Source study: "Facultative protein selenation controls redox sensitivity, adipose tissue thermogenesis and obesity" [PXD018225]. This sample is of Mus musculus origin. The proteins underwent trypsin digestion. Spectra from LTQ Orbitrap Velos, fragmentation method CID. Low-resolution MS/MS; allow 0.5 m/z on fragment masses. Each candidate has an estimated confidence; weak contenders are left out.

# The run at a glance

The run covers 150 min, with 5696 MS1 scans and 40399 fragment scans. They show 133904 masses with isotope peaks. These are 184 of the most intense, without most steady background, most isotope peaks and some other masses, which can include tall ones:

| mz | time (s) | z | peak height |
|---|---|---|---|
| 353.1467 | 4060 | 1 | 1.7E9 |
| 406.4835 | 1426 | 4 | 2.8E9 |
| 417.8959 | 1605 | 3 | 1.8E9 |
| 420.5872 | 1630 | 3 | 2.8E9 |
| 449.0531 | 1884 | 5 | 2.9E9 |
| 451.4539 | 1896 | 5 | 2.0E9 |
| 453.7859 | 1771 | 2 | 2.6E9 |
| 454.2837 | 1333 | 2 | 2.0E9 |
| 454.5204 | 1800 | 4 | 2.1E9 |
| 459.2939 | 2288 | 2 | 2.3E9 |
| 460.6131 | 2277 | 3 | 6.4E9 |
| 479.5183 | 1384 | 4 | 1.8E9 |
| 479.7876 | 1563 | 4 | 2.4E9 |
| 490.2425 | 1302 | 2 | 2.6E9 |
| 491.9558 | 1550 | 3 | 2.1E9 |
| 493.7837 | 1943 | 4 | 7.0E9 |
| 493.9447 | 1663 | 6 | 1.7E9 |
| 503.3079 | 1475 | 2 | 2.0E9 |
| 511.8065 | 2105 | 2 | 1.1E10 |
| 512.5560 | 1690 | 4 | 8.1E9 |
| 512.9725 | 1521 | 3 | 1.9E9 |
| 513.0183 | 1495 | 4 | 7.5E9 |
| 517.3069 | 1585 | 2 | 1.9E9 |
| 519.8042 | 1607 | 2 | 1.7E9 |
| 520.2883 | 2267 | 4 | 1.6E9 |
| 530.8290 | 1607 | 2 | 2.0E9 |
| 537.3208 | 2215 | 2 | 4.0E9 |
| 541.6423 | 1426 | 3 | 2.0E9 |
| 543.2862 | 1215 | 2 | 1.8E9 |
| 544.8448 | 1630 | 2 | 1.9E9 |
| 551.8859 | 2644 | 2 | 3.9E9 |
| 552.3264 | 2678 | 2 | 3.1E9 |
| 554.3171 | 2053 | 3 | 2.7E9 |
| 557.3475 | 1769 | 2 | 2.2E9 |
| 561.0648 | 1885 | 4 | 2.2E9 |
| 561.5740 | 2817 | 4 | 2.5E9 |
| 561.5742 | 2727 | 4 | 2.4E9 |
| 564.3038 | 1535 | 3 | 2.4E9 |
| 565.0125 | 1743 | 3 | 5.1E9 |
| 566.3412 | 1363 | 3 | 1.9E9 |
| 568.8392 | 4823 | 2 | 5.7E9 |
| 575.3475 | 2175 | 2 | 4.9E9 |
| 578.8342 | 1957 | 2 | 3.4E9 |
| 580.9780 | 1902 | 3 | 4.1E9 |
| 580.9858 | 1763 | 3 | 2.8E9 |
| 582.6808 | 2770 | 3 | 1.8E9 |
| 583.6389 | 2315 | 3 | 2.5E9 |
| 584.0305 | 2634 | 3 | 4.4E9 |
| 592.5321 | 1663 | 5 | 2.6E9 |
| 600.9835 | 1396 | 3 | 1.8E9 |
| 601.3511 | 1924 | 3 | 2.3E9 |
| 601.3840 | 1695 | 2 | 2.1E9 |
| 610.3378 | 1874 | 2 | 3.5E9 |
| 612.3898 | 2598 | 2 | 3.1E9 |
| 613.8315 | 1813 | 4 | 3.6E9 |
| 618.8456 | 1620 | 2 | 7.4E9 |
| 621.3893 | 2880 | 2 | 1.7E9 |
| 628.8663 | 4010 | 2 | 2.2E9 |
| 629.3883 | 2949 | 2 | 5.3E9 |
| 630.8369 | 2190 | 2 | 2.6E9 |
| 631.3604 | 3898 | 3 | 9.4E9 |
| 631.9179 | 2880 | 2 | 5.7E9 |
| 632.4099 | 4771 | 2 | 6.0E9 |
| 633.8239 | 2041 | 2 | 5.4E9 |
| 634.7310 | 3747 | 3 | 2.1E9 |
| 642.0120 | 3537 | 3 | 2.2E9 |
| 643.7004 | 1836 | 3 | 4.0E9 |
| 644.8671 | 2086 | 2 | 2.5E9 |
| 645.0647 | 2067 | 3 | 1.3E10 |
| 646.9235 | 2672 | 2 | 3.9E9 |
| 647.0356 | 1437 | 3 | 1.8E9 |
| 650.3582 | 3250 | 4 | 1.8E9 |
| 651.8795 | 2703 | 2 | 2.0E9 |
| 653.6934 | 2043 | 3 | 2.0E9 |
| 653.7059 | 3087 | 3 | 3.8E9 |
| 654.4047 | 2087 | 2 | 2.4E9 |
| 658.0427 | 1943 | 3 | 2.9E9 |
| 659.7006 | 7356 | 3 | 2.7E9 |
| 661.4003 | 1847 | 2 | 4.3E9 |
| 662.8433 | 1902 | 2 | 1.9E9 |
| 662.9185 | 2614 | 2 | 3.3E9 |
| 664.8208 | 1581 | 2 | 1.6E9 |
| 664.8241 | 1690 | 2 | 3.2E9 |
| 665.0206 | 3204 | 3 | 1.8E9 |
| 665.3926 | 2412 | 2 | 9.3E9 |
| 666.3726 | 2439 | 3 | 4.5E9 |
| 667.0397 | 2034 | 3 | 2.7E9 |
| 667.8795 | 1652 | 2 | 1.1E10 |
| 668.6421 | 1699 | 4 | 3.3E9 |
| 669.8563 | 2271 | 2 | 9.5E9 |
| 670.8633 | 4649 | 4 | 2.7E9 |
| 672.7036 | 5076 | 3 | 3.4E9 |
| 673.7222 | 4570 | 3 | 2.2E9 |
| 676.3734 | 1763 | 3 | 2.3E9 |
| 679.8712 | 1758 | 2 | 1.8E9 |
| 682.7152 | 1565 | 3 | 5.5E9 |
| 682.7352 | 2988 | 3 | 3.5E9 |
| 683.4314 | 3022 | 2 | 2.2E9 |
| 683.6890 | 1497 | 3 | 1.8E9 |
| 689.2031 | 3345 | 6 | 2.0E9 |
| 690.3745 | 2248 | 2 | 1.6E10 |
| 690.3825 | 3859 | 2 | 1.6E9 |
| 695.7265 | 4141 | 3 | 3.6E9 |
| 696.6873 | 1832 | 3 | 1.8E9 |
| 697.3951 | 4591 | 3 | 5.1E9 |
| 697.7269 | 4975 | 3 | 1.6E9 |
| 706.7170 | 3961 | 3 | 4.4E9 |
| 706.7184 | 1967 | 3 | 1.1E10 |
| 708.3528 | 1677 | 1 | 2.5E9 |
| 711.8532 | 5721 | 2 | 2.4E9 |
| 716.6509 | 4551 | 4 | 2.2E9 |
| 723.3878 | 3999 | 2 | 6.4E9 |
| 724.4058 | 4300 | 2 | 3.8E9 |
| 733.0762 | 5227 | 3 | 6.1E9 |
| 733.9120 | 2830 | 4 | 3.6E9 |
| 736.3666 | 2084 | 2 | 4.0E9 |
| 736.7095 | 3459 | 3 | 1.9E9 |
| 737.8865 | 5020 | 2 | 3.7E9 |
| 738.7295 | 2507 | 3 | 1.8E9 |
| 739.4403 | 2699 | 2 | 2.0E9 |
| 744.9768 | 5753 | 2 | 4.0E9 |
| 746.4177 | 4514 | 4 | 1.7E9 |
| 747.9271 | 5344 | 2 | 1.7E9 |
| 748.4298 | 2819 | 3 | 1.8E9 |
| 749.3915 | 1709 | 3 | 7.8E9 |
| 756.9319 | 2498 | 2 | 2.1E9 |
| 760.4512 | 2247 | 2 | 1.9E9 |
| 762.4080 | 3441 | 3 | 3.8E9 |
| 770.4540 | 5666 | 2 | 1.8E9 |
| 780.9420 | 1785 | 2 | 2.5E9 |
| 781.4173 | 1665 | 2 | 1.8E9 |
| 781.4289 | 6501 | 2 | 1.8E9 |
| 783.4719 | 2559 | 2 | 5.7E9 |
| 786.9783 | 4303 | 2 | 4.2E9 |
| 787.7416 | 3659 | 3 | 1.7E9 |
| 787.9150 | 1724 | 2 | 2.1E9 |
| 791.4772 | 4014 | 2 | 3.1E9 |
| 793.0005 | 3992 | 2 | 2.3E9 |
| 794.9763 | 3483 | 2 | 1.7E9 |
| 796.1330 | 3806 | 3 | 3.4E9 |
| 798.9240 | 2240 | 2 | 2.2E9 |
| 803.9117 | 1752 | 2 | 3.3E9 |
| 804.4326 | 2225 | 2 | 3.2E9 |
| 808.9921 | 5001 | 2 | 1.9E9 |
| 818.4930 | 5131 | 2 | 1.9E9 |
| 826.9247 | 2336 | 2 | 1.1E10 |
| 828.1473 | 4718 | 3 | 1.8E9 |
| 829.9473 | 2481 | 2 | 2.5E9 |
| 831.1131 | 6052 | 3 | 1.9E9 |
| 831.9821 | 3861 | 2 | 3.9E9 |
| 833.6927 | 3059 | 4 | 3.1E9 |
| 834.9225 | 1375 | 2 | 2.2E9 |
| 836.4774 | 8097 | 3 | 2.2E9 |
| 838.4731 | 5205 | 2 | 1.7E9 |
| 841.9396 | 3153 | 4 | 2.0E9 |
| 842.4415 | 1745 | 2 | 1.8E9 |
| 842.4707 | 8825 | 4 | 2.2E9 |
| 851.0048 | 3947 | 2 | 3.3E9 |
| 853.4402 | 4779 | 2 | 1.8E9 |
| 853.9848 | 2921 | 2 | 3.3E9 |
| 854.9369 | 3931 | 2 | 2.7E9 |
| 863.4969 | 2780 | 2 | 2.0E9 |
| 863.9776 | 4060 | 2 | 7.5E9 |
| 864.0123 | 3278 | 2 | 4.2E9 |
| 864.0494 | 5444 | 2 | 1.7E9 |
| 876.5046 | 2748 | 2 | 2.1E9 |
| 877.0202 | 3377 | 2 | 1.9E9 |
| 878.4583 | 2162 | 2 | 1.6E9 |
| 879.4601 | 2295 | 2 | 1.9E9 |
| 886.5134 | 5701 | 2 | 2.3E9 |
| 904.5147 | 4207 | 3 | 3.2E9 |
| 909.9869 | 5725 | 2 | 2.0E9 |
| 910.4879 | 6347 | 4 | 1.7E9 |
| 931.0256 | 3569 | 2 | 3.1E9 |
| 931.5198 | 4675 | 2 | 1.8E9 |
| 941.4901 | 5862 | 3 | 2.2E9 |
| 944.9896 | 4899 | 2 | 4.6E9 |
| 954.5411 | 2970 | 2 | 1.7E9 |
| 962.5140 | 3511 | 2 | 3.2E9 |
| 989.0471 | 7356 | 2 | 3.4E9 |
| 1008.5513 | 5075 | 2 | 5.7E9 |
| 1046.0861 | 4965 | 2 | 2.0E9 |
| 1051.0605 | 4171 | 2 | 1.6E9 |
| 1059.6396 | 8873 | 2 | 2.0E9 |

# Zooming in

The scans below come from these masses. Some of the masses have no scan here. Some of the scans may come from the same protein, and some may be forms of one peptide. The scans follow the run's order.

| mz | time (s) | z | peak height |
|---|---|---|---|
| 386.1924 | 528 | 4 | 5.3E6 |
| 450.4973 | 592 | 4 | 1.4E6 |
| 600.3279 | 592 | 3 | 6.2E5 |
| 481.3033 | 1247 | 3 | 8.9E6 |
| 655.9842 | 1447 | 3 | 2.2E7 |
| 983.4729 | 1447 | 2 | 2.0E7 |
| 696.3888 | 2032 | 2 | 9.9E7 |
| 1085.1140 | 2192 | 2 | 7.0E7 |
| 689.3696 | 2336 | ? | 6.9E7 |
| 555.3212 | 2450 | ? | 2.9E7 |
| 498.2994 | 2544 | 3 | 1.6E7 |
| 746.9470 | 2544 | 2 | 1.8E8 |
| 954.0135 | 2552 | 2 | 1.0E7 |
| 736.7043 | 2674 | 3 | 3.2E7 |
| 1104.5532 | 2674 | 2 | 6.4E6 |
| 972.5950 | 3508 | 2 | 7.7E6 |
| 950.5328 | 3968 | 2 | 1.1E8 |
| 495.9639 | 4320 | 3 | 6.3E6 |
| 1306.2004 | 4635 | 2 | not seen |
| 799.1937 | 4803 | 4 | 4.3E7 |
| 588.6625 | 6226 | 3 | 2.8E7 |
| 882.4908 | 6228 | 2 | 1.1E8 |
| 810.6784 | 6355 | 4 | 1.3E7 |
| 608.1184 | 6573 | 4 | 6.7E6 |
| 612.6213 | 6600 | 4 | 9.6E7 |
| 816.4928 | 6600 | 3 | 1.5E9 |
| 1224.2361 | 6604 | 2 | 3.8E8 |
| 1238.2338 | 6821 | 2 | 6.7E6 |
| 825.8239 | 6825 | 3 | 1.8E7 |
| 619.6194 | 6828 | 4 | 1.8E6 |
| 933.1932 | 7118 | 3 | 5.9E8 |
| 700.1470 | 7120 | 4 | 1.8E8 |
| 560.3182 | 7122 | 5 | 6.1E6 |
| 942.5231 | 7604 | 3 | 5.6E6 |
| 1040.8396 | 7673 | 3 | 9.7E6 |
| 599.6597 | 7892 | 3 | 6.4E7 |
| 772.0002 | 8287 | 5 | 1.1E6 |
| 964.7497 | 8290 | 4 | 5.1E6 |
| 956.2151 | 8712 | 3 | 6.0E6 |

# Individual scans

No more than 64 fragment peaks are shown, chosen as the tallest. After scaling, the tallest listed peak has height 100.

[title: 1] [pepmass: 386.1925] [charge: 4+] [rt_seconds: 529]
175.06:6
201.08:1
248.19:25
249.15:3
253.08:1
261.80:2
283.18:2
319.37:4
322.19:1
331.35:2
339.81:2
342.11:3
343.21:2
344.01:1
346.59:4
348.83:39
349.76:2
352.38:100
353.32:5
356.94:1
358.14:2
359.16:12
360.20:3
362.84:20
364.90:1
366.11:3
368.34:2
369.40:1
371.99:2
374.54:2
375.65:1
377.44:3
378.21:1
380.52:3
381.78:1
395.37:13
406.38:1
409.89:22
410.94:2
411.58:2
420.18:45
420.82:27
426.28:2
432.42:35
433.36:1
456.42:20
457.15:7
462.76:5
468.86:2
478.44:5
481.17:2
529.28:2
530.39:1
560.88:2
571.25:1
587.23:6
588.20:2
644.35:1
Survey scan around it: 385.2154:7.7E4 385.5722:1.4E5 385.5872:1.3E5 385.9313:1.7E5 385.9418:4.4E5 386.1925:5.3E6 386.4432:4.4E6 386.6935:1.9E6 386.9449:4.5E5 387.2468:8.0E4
Fragment assignments: -
Putative IDs: not identified

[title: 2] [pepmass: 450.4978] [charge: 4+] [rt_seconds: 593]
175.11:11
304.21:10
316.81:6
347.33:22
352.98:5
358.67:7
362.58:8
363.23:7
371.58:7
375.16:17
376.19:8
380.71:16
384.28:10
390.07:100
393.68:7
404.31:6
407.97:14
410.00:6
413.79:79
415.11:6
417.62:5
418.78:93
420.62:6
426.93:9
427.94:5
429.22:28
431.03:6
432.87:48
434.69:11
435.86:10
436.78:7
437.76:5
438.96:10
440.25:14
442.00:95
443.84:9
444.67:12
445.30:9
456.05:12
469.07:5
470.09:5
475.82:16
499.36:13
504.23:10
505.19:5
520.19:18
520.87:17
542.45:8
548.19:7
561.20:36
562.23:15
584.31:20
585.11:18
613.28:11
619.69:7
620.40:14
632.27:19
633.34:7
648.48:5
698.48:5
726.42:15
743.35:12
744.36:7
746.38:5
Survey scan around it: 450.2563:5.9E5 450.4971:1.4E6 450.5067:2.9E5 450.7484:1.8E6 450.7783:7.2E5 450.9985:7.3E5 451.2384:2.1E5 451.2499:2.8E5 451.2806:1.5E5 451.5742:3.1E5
Fragment assignments: 175.11 (y1), 304.21 (y2), 316.81 (y6²⁺), 375.16 (y3), 380.71 (y7²⁺), 390.07 (b5³⁺), 413.79 (b6³⁺), 432.87 (b7³⁺), 445.30 (y8²⁺), 456.05 (b3²⁺), 475.82 (b8³⁺), 504.23 (y4), 561.20 (y5), 562.23 (y5 M+1), 584.31 (b5²⁺), 632.27 (y6), 633.34 (y6 M+1), 648.48 (b7²⁺)
Putative IDs:
1) (tmt)-HK(tmt)WEQAGEAER [very strong, 99%]

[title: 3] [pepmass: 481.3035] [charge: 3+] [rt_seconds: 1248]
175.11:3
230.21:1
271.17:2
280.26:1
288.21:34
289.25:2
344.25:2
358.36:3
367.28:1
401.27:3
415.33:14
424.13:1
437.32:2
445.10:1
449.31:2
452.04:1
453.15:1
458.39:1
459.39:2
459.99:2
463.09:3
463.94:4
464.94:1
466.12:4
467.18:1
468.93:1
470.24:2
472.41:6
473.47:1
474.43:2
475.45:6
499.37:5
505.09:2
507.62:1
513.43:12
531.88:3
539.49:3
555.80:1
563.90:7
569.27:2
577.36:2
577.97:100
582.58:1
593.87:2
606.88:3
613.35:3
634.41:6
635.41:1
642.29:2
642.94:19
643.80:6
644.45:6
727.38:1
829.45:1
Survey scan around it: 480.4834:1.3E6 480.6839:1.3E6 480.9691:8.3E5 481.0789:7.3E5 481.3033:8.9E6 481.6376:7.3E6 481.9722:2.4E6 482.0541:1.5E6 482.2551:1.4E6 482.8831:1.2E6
Fragment assignments: 175.11 (y1), 288.21 (y2), 415.33 (b4²⁺), 475.45 (precursor-H2O³⁺), 577.97 (b7²⁺), 634.41 (b8²⁺), 644.45 (b2)
Putative IDs:
1) (tmt)-GK(tmt)GEQVPIR [weak, 40%]

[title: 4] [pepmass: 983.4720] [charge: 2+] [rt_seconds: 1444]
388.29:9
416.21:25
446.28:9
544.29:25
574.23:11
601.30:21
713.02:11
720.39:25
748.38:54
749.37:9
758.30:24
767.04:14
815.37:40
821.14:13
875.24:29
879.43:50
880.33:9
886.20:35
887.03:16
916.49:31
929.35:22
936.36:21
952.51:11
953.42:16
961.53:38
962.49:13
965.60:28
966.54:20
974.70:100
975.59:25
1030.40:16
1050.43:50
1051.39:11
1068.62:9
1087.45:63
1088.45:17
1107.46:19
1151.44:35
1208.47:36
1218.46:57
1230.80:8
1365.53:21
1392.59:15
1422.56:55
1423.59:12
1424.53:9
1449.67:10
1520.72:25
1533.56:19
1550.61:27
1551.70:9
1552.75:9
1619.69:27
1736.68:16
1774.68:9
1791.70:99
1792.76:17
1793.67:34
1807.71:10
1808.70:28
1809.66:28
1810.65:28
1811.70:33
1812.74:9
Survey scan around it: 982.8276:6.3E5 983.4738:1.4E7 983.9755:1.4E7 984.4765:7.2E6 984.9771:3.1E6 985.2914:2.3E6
Fragment assignments: 388.29 (a2), 416.21 (b2), 446.28 (y4), 544.29 (b3 or y12²⁺), 574.23 (y6), 601.30 (b4), 720.39 (a5), 748.38 (b5), 749.37 (b5 M+1), 758.30 (y8), 815.37 (y9), 879.43 (b6), 880.33 (b6 M+1), 916.49 (y10), 936.36 (b7), 974.70 (precursor-H2O²⁺), 1030.40 (y11), 1050.43 (b8), 1051.39 (b8 M+1), 1087.45 (y12), 1088.45 (y12 M+1), 1151.44 (b9), 1208.47 (b10), 1218.46 (y13), 1365.53 (y14), 1392.59 (b12), 1422.56 (y15), 1423.59 (y15 M+1), 1449.67 (b13), 1520.72 (b14), 1533.56 (y16-NH3), 1550.61 (y16), 1551.70 (y16 M+1), 1619.69 (b15), 1774.68 (b17-NH3), 1791.70 (b17), 1792.76 (b17 M+1)
Putative IDs:
1) (tmt)-GEQGFMGNTGPSGAVGDR [very strong, 99%]

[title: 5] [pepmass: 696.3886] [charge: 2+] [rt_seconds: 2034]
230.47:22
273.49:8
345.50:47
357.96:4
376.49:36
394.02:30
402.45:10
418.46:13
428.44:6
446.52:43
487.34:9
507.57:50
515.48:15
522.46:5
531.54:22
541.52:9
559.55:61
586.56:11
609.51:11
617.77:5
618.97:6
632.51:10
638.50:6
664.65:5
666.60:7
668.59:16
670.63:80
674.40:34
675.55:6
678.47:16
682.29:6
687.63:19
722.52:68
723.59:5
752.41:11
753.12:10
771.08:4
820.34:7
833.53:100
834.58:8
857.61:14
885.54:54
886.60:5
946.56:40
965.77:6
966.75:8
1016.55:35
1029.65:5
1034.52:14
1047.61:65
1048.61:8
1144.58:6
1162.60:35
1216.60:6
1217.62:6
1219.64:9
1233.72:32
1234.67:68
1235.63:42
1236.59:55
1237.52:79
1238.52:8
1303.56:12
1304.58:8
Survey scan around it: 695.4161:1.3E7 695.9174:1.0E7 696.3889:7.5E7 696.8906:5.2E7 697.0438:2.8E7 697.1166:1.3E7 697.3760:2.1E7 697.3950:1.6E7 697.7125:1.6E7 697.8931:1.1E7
Fragment assignments: 345.50 (b1), 376.49 (y1), 418.46 (a2), 428.44 (b2-H2O), 446.52 (b2), 507.57 (y2), 515.48 (y6-H2O²⁺), 531.54 (a3), 541.52 (b3-H2O), 559.55 (b3), 670.63 (y3), 687.63 (precursor-H2O²⁺), 722.52 (b4), 723.59 (b4 M+1), 833.53 (y4), 834.58 (y4 M+1), 857.61 (a5), 885.54 (b5), 886.60 (b5 M+1), 946.56 (y5), 1016.55 (b6), 1029.65 (y6-H2O), 1047.61 (y6), 1048.61 (y6 M+1)
Putative IDs:
1) (tmt)-DTLYYMK(tmt) [very strong, 99%]

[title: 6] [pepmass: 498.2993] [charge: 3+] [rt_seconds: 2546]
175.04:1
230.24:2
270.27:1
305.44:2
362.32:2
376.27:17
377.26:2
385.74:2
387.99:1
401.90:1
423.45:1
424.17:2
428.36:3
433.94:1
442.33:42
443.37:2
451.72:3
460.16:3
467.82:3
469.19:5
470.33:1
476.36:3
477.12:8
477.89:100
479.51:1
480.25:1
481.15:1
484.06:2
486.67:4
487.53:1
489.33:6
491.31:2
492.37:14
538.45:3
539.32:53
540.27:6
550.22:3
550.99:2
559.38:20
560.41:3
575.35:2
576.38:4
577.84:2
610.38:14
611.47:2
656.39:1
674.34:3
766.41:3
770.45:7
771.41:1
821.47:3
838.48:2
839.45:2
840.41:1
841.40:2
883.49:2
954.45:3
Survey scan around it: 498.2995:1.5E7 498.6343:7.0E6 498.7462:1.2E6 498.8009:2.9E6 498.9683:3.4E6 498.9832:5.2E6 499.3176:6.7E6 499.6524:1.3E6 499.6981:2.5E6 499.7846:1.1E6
Fragment assignments: 376.27 (y1), 377.26 (y1 M+1), 385.74 (b5²⁺), 442.33 (b6²⁺), 467.82 (y6²⁺), 477.89 (b7²⁺), 492.37 (precursor-H2O³⁺), 539.32 (y2), 540.27 (y2 M+1), 559.38 (b3), 560.41 (b3 M+1), 610.38 (y3), 611.47 (y3 M+1), 656.39 (b4), 770.45 (b5), 771.41 (b5 M+1), 954.45 (b7)
Putative IDs:
1) (tmt)-SELPNLAYK(tmt) [very strong, 99%]

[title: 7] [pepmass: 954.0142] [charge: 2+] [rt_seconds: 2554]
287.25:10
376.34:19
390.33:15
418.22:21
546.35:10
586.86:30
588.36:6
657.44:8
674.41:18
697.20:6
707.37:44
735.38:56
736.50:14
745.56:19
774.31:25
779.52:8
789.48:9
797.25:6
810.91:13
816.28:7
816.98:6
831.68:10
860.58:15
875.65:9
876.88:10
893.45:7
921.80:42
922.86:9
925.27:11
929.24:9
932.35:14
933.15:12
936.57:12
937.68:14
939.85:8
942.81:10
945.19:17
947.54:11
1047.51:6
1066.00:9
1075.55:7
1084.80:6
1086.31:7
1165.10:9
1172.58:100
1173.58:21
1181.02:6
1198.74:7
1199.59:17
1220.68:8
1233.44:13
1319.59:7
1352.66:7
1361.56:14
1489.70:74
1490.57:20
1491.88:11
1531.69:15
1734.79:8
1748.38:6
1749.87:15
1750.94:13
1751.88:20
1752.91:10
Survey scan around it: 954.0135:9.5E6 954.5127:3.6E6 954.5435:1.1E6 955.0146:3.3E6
Fragment assignments: 287.25 (b1), 376.34 (y1), 390.33 (a2), 418.22 (b2), 546.35 (y3), 586.86 (y10²⁺), 588.36 (b4), 657.44 (y4-NH3), 674.41 (y4), 707.37 (a5), 735.38 (b5), 736.50 (b5 M+1), 745.56 (y13²⁺), 810.91 (y14²⁺), 860.58 (y6), 945.19 (precursor-H2O²⁺), 947.54 (y7), 1047.51 (b9), 1075.55 (y9), 1172.58 (y10), 1173.58 (y10 M+1), 1233.44 (b11), 1319.59 (y11), 1361.56 (b12), 1489.70 (y13), 1490.57 (y13 M+1), 1531.69 (b14)
Putative IDs:
1) (tmt)-GMP(ox)GFPGASGEQGLK(tmt) [moderate, 65%]
2) (tmt)-GM(ox)PGFPGASGEQGLK(tmt) [very weak, 35%]
Localization is not certain.

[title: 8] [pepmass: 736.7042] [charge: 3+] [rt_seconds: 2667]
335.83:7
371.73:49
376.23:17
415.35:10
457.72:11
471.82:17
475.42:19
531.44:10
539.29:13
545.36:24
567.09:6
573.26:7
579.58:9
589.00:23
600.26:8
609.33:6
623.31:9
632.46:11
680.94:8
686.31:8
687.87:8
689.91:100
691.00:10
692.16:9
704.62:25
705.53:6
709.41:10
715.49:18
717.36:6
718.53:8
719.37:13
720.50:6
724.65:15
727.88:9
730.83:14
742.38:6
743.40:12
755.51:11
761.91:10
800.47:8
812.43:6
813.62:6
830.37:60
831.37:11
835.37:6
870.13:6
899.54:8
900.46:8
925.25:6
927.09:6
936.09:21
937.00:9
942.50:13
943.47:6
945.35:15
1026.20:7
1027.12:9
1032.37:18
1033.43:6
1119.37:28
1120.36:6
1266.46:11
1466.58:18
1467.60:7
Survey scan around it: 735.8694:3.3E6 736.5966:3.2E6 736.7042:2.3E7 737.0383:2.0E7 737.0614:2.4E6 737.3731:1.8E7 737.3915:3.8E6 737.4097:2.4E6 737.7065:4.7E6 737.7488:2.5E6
Fragment assignments: 371.73 (b4²⁺), 415.35 (b5²⁺), 471.82 (b6²⁺), 539.29 (y4), 545.36 (b7²⁺), 589.00 (b8²⁺), 609.33 (b3-H2O), 623.31 (b9-H2O²⁺), 632.46 (b9²⁺), 680.94 (b10-H2O²⁺), 686.31 (y5), 689.91 (b10²⁺), 730.83 (precursor-H2O³⁺), 742.38 (b4), 743.40 (y6), 761.91 (b12²⁺), 830.37 (y7), 831.37 (y7 M+1), 835.37 (b13²⁺), 927.09 (b15-H2O²⁺), 936.09 (b15²⁺), 942.50 (b6), 943.47 (b6 M+1), 945.35 (y8), 1032.37 (y9), 1033.43 (y9 M+1), 1119.37 (y10), 1120.36 (y10 M+1), 1266.46 (y11), 1466.58 (y13), 1467.60 (y13 M+1)
Putative IDs:
1) (tmt)-RLQDSLFSSDSGFSNYR [very strong, 99%]

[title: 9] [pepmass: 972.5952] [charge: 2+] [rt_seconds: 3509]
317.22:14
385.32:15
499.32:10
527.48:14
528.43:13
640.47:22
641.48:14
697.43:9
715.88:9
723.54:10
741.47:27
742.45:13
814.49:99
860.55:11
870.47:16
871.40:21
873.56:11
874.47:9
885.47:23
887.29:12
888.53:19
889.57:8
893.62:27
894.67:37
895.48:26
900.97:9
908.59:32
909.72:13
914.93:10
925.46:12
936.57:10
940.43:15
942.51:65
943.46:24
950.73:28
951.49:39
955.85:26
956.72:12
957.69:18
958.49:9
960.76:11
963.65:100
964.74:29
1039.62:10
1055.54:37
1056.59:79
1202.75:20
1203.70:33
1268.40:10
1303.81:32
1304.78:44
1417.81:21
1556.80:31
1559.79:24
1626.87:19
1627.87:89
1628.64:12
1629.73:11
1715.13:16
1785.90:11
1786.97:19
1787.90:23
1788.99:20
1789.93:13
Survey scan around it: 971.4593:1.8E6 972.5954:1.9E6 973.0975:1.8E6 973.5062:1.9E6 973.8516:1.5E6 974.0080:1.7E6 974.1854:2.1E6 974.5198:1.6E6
Fragment assignments: 317.22 (b1), 385.32 (y3), 499.32 (a3), 527.48 (b3), 640.47 (b4), 723.54 (b5-H2O), 741.47 (b5), 742.45 (b5 M+1), 814.49 (y12²⁺), 860.55 (a6), 870.47 (b6-H2O), 871.40 (y5), 888.53 (b6), 889.57 (b6 M+1), 1055.54 (y7), 1202.75 (y8), 1303.81 (y9), 1626.87 (y12)
Putative IDs:
1) (tmt)-SPLLTFPSK(tmt)EPLR picked at isotope +1 [very strong, 99%]

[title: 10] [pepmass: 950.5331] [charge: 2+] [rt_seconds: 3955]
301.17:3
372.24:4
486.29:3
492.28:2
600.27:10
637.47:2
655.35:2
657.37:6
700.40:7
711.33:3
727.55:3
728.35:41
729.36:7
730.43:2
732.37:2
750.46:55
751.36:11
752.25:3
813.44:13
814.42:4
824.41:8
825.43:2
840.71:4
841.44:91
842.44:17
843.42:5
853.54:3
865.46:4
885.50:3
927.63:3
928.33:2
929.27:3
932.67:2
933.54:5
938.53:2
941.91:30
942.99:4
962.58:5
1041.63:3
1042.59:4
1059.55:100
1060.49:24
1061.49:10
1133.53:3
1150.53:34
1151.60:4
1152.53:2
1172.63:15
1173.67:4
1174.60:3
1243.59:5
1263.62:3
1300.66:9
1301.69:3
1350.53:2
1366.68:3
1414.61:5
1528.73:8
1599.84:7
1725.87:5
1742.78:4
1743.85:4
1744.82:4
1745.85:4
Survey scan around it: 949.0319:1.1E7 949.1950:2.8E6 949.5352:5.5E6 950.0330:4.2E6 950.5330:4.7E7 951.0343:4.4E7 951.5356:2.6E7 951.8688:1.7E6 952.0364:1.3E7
Fragment assignments: 301.17 (b1), 372.24 (b2), 486.29 (b3), 600.27 (b4), 637.47 (y5), 657.37 (b5), 700.40 (a6), 711.33 (b6-NH3), 728.35 (b6), 729.36 (b6 M+1), 732.37 (y6-H2O), 750.46 (y6), 751.36 (y6 M+1), 813.44 (a7), 824.41 (b7-NH3), 825.43 (b7-NH3 M+1), 841.44 (b7), 842.44 (b7 M+1), 865.46 (y7), 938.53 (b8), 962.58 (y8), 1041.63 (y9-H2O), 1042.59 (y9-NH3), 1059.55 (y9), 1060.49 (y9 M+1), 1133.53 (b10-NH3), 1150.53 (b10), 1151.60 (b10 M+1), 1172.63 (y10), 1173.67 (y10 M+1), 1243.59 (y11), 1263.62 (b11), 1300.66 (y12), 1301.69 (y12 M+1), 1528.73 (y14), 1599.84 (y15), 1725.87 (b15)
Putative IDs:
1) (tmt)-AANNGALPPDLSYIVR [very strong, 99%]

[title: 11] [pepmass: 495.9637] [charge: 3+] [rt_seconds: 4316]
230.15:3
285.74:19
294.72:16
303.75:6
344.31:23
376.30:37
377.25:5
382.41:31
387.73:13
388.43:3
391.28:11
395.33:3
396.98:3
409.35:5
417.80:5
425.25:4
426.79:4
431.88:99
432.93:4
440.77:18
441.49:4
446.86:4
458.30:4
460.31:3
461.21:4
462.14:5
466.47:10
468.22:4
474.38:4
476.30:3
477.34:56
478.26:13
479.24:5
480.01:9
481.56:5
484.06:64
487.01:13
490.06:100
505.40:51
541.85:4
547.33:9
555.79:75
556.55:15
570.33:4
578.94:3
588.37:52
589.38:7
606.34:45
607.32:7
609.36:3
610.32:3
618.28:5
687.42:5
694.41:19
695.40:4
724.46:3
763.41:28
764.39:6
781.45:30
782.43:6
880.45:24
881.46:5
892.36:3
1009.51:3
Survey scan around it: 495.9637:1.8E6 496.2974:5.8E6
Fragment assignments: 344.31 (y4-H2O²⁺), 376.30 (y1), 382.41 (b5-H2O²⁺), 387.73 (y5-H2O²⁺), 391.28 (b5²⁺), 396.98 (y5²⁺), 431.88 (b6-H2O²⁺), 440.77 (b6²⁺), 460.31 (y2-NH3), 477.34 (y2), 478.26 (y2 M+1), 490.06 (precursor-H2O³⁺), 505.40 (b7²⁺), 547.33 (b3), 555.79 (b8²⁺ or y8²⁺), 588.37 (y3-H2O), 606.34 (y3), 607.32 (y3 M+1), 687.42 (y4-H2O), 694.41 (b4), 695.40 (b4 M+1), 763.41 (b5-H2O), 764.39 (b5-H2O M+1), 781.45 (b5), 782.43 (b5 M+1), 880.45 (b6), 881.46 (b6 M+1), 1009.51 (b7)
Putative IDs:
1) (tmt)-FGLFSVETK(tmt) [very strong, 99%]

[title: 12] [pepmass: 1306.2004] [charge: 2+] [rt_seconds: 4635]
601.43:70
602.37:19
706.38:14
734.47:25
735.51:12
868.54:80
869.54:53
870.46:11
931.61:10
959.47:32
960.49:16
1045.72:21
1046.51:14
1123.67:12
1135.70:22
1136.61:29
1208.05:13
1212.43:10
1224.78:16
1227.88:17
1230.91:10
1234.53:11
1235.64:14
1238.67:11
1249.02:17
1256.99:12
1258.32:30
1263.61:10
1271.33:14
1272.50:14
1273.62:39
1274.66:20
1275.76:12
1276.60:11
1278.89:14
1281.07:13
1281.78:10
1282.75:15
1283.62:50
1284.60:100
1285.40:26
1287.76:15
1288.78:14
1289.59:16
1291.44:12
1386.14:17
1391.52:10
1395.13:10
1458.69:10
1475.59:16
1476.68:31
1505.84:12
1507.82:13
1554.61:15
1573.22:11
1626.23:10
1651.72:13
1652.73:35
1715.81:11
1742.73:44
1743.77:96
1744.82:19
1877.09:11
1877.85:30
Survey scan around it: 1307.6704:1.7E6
Fragment assignments: 601.43 (y3), 602.37 (y3 M+1), 706.38 (a5), 734.47 (b5), 735.51 (b5 M+1), 868.54 (y6), 869.54 (y6 M+1), 931.61 (a8), 959.47 (b8), 960.49 (b8 M+1), 1135.70 (y9), 1458.69 (b14-NH3), 1475.59 (b14), 1554.61 (b15-H2O or y14), 1651.72 (y15), 1742.73 (b17), 1877.09 (y18)
Putative IDs:
1) (tmt)-GDQGFPGAPGSMGSPGIPGIPQK(tmt) picked at isotope +1 [strong, 90%]

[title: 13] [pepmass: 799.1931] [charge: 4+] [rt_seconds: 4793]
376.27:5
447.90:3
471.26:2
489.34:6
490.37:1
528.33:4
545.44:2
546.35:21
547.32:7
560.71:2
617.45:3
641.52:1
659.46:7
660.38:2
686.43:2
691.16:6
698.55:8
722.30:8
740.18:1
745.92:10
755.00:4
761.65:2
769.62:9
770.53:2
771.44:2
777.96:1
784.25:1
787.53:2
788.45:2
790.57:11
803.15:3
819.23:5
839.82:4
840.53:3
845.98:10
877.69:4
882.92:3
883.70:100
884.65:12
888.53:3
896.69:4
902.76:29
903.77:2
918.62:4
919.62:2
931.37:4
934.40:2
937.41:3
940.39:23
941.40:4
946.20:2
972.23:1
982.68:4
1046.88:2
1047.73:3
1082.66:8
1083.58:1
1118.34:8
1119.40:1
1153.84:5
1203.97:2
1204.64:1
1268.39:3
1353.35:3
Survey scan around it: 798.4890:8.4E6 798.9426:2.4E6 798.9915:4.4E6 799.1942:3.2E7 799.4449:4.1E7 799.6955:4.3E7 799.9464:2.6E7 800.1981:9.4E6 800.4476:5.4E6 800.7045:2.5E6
Fragment assignments: 376.27 (y1), 447.90 (b7²⁺), 489.34 (y2), 490.37 (y2 M+1), 528.33 (y3-H2O), 546.35 (y3), 547.32 (y3 M+1), 617.45 (b10²⁺), 659.46 (y4), 660.38 (y4 M+1), 755.00 (b12²⁺), 769.62 (y5-H2O), 770.53 (y5-H2O M+1), 787.53 (y5), 790.57 (b6-NH3), 882.92 (b14²⁺), 888.53 (y6), 918.62 (b15²⁺), 982.68 (b16²⁺), 1082.66 (b18²⁺), 1118.34 (b19²⁺), 1153.84 (b20²⁺), 1268.39 (b22²⁺), 1353.35 (b24²⁺)
Putative IDs:
1) (tmt)-AAGHQLSPELFQQQAQEAAATQLGLK(tmt) [very strong, 99%]

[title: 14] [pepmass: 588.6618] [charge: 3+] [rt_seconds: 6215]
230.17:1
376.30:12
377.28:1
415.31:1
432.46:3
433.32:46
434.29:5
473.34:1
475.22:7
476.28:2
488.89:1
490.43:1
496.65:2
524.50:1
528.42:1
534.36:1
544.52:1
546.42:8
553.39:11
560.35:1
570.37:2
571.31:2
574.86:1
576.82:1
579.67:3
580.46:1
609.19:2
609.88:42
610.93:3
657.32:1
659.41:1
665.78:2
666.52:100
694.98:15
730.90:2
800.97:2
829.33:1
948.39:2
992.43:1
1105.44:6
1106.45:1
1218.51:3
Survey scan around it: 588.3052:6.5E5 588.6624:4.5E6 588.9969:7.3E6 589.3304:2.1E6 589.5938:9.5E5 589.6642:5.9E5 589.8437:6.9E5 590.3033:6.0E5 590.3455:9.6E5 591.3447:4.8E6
Fragment assignments: 376.30 (y1), 377.28 (y1 M+1), 433.32 (y2), 434.29 (y2 M+1), 546.42 (y3), 553.39 (b6²⁺ or b2-H2O), 609.88 (b7²⁺), 666.52 (b8²⁺), 694.98 (b9²⁺), 1105.44 (b6), 1106.45 (b6 M+1), 1218.51 (b7)
Putative IDs:
1) (tmt)-C(nem)LEEFELLGK(tmt) [very strong, 99%]

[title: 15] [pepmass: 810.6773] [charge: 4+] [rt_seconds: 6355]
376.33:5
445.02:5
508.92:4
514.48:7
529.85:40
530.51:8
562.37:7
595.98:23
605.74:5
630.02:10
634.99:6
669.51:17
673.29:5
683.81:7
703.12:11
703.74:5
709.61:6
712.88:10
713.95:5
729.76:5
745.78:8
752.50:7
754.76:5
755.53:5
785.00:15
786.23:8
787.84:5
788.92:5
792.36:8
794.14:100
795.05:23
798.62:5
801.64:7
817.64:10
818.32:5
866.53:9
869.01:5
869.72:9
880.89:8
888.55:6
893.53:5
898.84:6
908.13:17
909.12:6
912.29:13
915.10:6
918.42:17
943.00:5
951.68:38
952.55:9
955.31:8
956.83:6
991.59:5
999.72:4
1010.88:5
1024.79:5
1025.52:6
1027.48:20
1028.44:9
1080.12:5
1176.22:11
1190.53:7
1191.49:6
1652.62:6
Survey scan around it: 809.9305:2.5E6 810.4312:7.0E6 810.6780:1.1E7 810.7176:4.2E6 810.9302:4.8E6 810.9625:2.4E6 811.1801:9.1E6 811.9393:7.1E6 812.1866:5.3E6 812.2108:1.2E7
Fragment assignments: 376.33 (y1), 529.85 (y10³⁺), 562.37 (y3), 595.98 (b8²⁺), 669.51 (b9²⁺), 673.29 (y4-NH3), 712.88 (b10²⁺), 785.00 (y10-H2O²⁺), 794.14 (y10²⁺), 866.53 (b12-H2O²⁺), 888.55 (y6), 908.13 (y11²⁺), 912.29 (b6 or y19³⁺), 915.10 (b13-H2O²⁺), 951.68 (y12²⁺), 1027.48 (b7), 1028.44 (b7 M+1), 1176.22 (b15²⁺), 1190.53 (b8), 1191.49 (b8 M+1), 1652.62 (b11)
Putative IDs:
1) (tmt)-IYSTAFDYFSC(nem)PPK(tmt)FPTQGEK(tmt) picked at isotope +1 [very strong, 99%]

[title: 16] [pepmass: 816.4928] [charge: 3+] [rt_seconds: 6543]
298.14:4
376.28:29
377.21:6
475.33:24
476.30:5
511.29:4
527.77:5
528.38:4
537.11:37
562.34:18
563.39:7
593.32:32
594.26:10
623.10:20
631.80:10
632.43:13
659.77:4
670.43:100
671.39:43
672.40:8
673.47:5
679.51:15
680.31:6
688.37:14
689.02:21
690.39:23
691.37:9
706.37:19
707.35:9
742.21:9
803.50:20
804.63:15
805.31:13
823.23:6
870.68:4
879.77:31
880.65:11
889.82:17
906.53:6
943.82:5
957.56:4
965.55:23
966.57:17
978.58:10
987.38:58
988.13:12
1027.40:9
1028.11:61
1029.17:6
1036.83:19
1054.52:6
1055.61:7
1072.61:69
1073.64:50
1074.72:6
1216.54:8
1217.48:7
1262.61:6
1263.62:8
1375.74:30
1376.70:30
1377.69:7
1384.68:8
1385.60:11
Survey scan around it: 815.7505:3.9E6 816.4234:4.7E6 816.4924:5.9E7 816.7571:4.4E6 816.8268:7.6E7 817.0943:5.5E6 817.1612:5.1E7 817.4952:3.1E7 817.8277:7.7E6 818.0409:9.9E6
Fragment assignments: 376.28 (y1), 377.21 (y1 M+1), 475.33 (y2), 476.30 (y2 M+1), 537.11 (y8²⁺), 562.34 (y3), 563.39 (y3 M+1), 593.32 (y9²⁺), 623.10 (b10-H2O²⁺), 631.80 (b10²⁺), 670.43 (b4), 671.39 (b4 M+1), 679.51 (b11-H2O²⁺), 688.37 (b11²⁺), 690.39 (y4), 691.37 (y4 M+1), 742.21 (y12²⁺), 803.50 (y5), 823.23 (b14²⁺), 870.68 (b15-H2O²⁺), 879.77 (b15²⁺), 889.82 (y15²⁺), 957.56 (y7-H2O), 965.55 (b7), 966.57 (b7 M+1), 987.38 (b17²⁺), 1036.83 (b18²⁺), 1054.52 (y8-H2O), 1055.61 (y8-NH3), 1072.61 (y8), 1073.64 (y8 M+1), 1262.61 (b10), 1375.74 (b11), 1376.70 (b11 M+1)
Putative IDs:
1) (tmt)-VELVPPTPAEIPTAIQSVK(tmt) [very strong, 99%]

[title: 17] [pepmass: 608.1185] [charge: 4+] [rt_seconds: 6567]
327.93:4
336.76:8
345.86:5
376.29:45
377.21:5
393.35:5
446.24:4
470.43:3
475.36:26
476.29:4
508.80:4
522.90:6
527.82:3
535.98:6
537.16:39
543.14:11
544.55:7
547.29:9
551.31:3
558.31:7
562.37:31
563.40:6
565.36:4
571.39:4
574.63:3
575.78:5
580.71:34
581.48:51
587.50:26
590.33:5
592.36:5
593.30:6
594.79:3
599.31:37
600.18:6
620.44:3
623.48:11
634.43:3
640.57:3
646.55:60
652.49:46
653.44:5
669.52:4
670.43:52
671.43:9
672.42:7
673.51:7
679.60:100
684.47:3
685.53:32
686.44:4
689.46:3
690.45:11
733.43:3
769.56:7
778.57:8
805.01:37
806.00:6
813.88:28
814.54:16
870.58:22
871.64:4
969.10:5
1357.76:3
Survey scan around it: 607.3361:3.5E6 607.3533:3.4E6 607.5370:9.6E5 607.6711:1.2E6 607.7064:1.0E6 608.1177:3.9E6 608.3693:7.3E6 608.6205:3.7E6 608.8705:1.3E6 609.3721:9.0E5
Fragment assignments: 336.76 (y4-H2O²⁺), 345.86 (y4²⁺), 376.29 (y1), 377.21 (y1 M+1), 475.36 (y2), 476.29 (y2 M+1), 537.16 (y8²⁺), 558.31 (b9²⁺), 562.37 (y3), 563.40 (y3 M+1), 571.39 (b3), 593.30 (y9²⁺), 670.43 (b4), 671.43 (b4 M+1), 679.60 (b11²⁺), 690.45 (y4), 769.56 (b13-H2O²⁺), 778.57 (b13²⁺), 805.01 (b14-H2O²⁺), 813.88 (b14²⁺), 870.58 (b15²⁺), 969.10 (b17-H2O²⁺), 1357.76 (b11)
Putative IDs:
1) (tmt)-VELVPPT(-h2o)PAEIPTAIQSVK(tmt) [very weak, 30%]

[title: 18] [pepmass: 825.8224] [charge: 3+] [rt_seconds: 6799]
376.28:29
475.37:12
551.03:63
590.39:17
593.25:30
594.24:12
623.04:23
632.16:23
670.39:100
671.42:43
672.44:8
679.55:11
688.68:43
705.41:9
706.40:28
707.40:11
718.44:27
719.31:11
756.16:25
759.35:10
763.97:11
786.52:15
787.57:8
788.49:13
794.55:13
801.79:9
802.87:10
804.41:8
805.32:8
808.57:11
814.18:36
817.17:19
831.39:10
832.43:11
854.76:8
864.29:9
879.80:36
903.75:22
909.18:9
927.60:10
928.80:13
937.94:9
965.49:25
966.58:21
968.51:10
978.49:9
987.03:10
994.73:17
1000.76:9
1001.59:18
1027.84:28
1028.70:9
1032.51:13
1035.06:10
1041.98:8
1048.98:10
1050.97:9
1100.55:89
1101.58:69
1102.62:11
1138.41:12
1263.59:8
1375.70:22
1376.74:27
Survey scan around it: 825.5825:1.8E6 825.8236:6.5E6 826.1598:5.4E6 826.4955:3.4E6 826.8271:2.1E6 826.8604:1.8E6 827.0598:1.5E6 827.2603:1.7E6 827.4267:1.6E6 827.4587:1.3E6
Relative to scan 16, the neutral mass is about 27.99 Da heavier. Recurring here: that scan's b4, b7, b10²⁺, b11, b11²⁺, b15²⁺, y1 and y2. Moved by the same mass, divided by the ion's charge: scan 16's y3 to 590.39, y4 to 718.44, y5 to 831.39, y8 to 1100.55, y8²⁺ to 551.03.
Fragment assignments: 376.28 (y1), 475.37 (y2), 551.03 (y8²⁺), 590.39 (y3), 623.04 (b10-H2O²⁺), 632.16 (b10²⁺), 670.39 (b4), 671.42 (b4 M+1), 679.55 (b11-H2O²⁺), 688.68 (b11²⁺), 718.44 (y4), 719.31 (y4 M+1), 756.16 (y12²⁺), 814.18 (b14-H2O²⁺), 831.39 (y5), 854.76 (y14²⁺), 879.80 (b15²⁺), 903.75 (y15²⁺), 965.49 (b7), 1100.55 (y8), 1101.58 (y8 M+1), 1375.70 (b11)
Putative IDs:
1) (tmt)-VELVPPTPAEIPTAIQS(fo)VK(tmt) [strong, 90%]

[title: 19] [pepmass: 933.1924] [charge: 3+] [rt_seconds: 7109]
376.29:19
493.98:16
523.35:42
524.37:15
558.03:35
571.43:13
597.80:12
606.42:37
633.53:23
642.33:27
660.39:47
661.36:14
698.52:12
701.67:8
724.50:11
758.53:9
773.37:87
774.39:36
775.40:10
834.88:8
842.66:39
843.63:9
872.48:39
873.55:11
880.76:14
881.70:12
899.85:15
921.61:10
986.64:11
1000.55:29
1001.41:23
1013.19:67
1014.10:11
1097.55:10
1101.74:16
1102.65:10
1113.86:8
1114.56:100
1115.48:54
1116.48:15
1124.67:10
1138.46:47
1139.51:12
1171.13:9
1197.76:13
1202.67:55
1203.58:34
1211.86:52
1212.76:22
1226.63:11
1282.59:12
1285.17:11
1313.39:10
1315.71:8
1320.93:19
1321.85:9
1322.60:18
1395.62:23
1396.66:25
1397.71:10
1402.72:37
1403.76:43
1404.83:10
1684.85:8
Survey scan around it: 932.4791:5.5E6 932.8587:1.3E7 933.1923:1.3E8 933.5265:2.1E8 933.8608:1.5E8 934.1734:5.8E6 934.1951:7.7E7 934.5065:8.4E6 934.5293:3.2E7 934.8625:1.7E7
Fragment assignments: 376.29 (y1), 493.98 (y6²⁺), 523.35 (y2), 524.37 (y2 M+1), 558.03 (b8²⁺), 571.43 (b3), 606.42 (b9²⁺), 642.33 (y3-H2O or b10²⁺), 660.39 (y3), 661.36 (y3 M+1), 698.52 (b11²⁺), 758.53 (y11²⁺), 773.37 (b5 or y4), 842.66 (y13²⁺), 872.48 (y5 or b6), 899.85 (y14²⁺), 986.64 (y6), 1000.55 (b7), 1001.41 (b7 M+1), 1013.19 (y16²⁺ or b17²⁺), 1097.55 (b8-NH3), 1101.74 (y7), 1102.65 (y7 M+1), 1114.56 (b8), 1115.48 (b8 M+1), 1138.46 (b19²⁺), 1171.13 (y19²⁺), 1202.67 (y8), 1203.58 (y8 M+1), 1211.86 (b20²⁺), 1282.59 (b10), 1315.71 (y9), 1395.62 (b11), 1396.66 (b11 M+1), 1402.72 (y10)
Putative IDs:
1) (tmt)-VELSDVQNPAISITDNVLHFK(tmt) [very strong, 99%]

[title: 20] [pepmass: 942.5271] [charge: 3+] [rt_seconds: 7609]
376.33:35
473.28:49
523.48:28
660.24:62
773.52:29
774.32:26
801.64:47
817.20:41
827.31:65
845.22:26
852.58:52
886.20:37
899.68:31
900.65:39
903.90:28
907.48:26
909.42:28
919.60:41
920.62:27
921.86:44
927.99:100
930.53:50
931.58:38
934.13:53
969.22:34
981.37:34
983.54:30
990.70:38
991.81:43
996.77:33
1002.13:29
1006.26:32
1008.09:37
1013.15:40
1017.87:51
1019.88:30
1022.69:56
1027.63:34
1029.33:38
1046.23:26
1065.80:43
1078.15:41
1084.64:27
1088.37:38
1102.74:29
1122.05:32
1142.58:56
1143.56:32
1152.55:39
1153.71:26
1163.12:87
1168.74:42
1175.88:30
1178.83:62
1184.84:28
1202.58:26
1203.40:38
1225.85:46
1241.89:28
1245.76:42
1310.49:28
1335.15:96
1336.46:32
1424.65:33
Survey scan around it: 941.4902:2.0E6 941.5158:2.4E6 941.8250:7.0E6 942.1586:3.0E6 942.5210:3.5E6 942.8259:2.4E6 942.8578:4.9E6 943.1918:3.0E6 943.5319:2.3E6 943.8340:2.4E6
Compared with scan 19, this peptide measures about 28.00 Da heavier. Recurring here: scan 19's y1, y2, y3, y8 and y14²⁺. Moved by the same mass, divided by the ion's charge: scan 19's b8 to 1142.58, b19²⁺ to 1152.55, b20²⁺ to 1225.85, y19²⁺ to 1184.84.
Fragment assignments: 376.33 (y1), 523.48 (y2), 660.24 (y3), 773.52 (y4), 801.64 (b5), 899.68 (y14²⁺), 900.65 (b6), 1013.15 (y16²⁺), 1084.64 (y7-NH3), 1142.58 (b8), 1143.56 (b8 M+1), 1152.55 (b19²⁺), 1175.88 (y19-H2O²⁺), 1184.84 (y19²⁺), 1202.58 (y8), 1225.85 (b20²⁺)
Putative IDs:
1) (tmt)-VELS(fo)DVQNPAISITDNVLHFK(tmt) [moderate, 80%]

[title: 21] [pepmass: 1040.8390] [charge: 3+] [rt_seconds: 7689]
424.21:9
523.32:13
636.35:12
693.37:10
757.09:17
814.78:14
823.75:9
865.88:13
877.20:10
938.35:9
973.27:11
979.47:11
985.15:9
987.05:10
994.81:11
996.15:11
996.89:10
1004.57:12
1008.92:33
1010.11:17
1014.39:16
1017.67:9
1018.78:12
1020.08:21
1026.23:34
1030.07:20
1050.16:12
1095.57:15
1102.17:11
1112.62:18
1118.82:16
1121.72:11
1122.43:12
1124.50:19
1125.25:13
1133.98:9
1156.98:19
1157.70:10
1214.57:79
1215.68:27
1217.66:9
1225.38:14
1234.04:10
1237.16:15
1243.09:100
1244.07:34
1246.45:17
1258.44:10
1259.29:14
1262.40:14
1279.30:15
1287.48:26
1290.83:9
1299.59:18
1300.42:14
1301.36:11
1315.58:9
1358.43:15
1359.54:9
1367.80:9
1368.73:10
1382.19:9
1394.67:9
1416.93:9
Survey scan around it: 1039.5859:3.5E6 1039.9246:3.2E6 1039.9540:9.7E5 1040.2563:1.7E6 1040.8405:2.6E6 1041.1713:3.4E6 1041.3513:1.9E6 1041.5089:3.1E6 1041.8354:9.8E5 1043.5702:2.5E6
Fragment assignments: 424.21 (b5), 523.32 (b6), 636.35 (b7), 693.37 (b8), 865.88 (y16²⁺), 877.20 (b10), 1122.43 (y22²⁺), 1214.57 (y24²⁺), 1243.09 (y25²⁺), 1246.45 (b14), 1287.48 (y11), 1299.59 (y26²⁺), 1315.58 (b15-H2O), 1358.43 (y12), 1359.54 (y12 M+1)
Putative IDs:
1) (ac)-AAPAAVLGPSALGQSGPGSMAPWC(nem)SVSSGPSR [strong, 90%]

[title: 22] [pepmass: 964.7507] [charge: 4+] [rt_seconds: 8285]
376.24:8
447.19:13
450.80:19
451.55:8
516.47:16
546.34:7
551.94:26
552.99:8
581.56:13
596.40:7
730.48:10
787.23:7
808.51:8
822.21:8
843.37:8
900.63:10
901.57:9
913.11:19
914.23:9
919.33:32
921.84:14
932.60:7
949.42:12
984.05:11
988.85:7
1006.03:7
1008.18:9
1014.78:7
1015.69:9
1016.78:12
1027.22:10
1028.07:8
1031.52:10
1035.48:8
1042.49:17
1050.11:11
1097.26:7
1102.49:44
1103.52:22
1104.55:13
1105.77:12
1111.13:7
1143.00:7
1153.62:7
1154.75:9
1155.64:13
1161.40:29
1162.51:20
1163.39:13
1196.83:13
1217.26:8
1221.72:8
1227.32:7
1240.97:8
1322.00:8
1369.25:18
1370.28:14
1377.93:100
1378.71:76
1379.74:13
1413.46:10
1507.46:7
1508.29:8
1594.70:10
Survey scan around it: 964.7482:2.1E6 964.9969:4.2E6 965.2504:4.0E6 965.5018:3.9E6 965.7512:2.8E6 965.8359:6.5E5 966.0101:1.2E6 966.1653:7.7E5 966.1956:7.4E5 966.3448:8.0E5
Fragment assignments: 376.24 (y1), 447.19 (y2), 450.80 (b7²⁺), 546.34 (y3), 551.94 (b9²⁺), 581.56 (y9²⁺), 730.48 (b5), 843.37 (b6), 1008.18 (b17²⁺), 1031.52 (b8), 1102.49 (b9), 1103.52 (b9 M+1), 1143.00 (y19²⁺), 1161.40 (y9), 1162.51 (y9 M+1), 1377.93 (y23²⁺), 1413.46 (y24²⁺), 1507.46 (y26²⁺)
Putative IDs:
1) (tmt)-FPGQAIGMAPPIYTEVLEYDDGTPATMSQVAK(tmt) [strong, 90%]

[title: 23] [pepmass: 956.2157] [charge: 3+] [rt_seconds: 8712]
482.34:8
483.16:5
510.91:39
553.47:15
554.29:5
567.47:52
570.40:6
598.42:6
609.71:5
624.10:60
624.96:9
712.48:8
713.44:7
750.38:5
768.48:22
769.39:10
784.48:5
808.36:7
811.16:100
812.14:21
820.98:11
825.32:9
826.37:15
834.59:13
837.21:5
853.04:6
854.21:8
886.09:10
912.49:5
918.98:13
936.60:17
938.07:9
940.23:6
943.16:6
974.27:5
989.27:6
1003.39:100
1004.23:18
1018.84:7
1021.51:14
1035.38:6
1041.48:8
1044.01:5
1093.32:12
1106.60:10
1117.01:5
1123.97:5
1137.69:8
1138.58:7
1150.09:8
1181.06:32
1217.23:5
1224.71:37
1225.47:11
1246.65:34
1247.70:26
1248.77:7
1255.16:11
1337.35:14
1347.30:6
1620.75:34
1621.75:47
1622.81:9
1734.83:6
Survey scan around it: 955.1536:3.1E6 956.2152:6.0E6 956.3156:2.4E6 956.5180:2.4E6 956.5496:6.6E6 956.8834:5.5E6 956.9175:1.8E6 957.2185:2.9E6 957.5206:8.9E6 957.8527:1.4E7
Fragment assignments: 482.34 (b6²⁺), 510.91 (b7²⁺), 567.47 (b8²⁺), 624.10 (b9²⁺), 808.36 (b5-H2O), 811.16 (y13²⁺), 826.37 (b5), 837.21 (y21³⁺), 1003.39 (b7-NH3), 1004.23 (b7-NH3 M+1), 1021.51 (y17²⁺), 1246.65 (b9), 1247.70 (b9 M+1), 1255.16 (y21²⁺), 1620.75 (y13)
Putative IDs:
1) (tmt)-QQLNIHGLLPPC(nem)IISQELQVLR [strong, 90%]

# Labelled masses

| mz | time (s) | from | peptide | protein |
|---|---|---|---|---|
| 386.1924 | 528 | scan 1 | no label | - |
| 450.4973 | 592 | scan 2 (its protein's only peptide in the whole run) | (tmt)-HK(tmt)WEQAGEAER | H2-K1 (rests on one peptide) |
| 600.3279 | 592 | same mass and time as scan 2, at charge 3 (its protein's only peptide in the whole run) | (tmt)-HK(tmt)WEQAGEAER | H2-K1 (rests on one peptide) |
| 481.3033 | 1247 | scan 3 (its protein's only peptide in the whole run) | (tmt)-GK(tmt)GEQVPIR (only a guess) | Slc52a2, if the peptide is right (rests on one peptide) |
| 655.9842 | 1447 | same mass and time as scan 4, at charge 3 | (tmt)-GEQGFMGNTGPSGAVGDR | Col4a2 |
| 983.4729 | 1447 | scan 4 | (tmt)-GEQGFMGNTGPSGAVGDR | Col4a2 |
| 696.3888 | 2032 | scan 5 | (tmt)-DTLYYMK(tmt) | Pi4ka |
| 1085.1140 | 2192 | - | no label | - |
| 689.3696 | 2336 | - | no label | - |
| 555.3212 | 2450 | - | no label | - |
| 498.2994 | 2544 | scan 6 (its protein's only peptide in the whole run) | (tmt)-SELPNLAYK(tmt) | Abhd10 (rests on one peptide) |
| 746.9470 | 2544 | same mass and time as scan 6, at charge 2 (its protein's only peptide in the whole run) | (tmt)-SELPNLAYK(tmt) | Abhd10 (rests on one peptide) |
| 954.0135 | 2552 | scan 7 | (tmt)-GMP(ox)GFPGASGEQGLK(tmt) (site uncertain) | Col4a2 |
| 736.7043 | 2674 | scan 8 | (tmt)-RLQDSLFSSDSGFSNYR | Dgat1 |
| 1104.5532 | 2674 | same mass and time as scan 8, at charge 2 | (tmt)-RLQDSLFSSDSGFSNYR | Dgat1 |
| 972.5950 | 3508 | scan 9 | (tmt)-SPLLTFPSK(tmt)EPLR picked at isotope +1 | Pi4ka |
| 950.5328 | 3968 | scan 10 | (tmt)-AANNGALPPDLSYIVR | Cyc1 |
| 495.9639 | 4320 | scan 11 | (tmt)-FGLFSVETK(tmt) | Pi4ka |
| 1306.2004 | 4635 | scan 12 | (tmt)-GDQGFPGAPGSMGSPGIPGIPQK(tmt) picked at isotope +1 | Col4a2 |
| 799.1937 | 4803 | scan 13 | (tmt)-AAGHQLSPELFQQQAQEAAATQLGLK(tmt) | Ppox |
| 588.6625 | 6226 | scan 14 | (tmt)-C(nem)LEEFELLGK(tmt) | Eif3c |
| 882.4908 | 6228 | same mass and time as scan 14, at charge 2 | (tmt)-C(nem)LEEFELLGK(tmt) | Eif3c |
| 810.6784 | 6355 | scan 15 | (tmt)-IYSTAFDYFSC(nem)PPK(tmt)FPTQGEK(tmt) picked at isotope +1 | Pi4ka |
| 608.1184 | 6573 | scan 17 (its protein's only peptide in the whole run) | (tmt)-VELVPPT(-h2o)PAEIPTAIQSVK(tmt) (only a guess) | Atp5mg, if the peptide is right (rests on one peptide) |
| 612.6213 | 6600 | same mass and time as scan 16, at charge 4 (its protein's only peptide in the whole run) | (tmt)-VELVPPTPAEIPTAIQSVK(tmt) | Atp5mg (rests on one peptide) |
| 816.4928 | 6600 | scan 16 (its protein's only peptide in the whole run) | (tmt)-VELVPPTPAEIPTAIQSVK(tmt) | Atp5mg (rests on one peptide) |
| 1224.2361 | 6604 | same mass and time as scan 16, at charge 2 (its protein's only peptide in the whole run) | (tmt)-VELVPPTPAEIPTAIQSVK(tmt) | Atp5mg (rests on one peptide) |
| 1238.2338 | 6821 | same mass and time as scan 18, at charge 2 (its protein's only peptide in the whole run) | (tmt)-VELVPPTPAEIPTAIQS(fo)VK(tmt) | Atp5mg (rests on one peptide) |
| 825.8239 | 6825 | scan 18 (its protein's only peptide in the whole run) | (tmt)-VELVPPTPAEIPTAIQS(fo)VK(tmt) | Atp5mg (rests on one peptide) |
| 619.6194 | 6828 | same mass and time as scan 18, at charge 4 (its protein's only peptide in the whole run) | (tmt)-VELVPPTPAEIPTAIQS(fo)VK(tmt) | Atp5mg (rests on one peptide) |
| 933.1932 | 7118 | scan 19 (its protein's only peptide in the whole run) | (tmt)-VELSDVQNPAISITDNVLHFK(tmt) | Hacd3 (rests on one peptide) |
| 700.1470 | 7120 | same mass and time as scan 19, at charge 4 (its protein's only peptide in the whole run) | (tmt)-VELSDVQNPAISITDNVLHFK(tmt) | Hacd3 (rests on one peptide) |
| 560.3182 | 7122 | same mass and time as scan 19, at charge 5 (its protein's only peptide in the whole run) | (tmt)-VELSDVQNPAISITDNVLHFK(tmt) | Hacd3 (rests on one peptide) |
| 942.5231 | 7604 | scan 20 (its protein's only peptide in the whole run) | (tmt)-VELS(fo)DVQNPAISITDNVLHFK(tmt) (uncertain) | Hacd3, if the peptide is right (rests on one peptide) |
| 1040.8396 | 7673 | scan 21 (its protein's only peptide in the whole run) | (ac)-AAPAAVLGPSALGQSGPGSMAPWC(nem)SVSSGPSR | Thoc3 (rests on one peptide) |
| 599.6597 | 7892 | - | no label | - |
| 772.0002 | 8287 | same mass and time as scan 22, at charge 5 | (tmt)-FPGQAIGMAPPIYTEVLEYDDGTPATMSQVAK(tmt) | Cyc1 |
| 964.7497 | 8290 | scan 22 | (tmt)-FPGQAIGMAPPIYTEVLEYDDGTPATMSQVAK(tmt) | Cyc1 |
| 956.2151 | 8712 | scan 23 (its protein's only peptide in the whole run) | (tmt)-QQLNIHGLLPPC(nem)IISQELQVLR | Me1 (rests on one peptide) |

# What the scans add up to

- Scans 4, 7 and 12: 3 peptides of Collagen alpha-2(IV) chain (Col4a2, P08122). These scans cover residues 700-714, 1345-1362 and 1369-1391 of its 1707 residues.
- Scans 5, 9, 11 and 15: 4 peptides of Phosphatidylinositol 4-kinase alpha (Pi4ka, E9Q3L2). These scans cover residues 386-392, 833-845, 1267-1275 and 1381-1401 of its 2105 residues.
- Scans 10 and 22: 2 peptides of Cytochrome c1, heme protein, mitochondrial (Cyc1, Q9D0M3). These scans cover residues 187-202 and 237-268 of its 325 residues.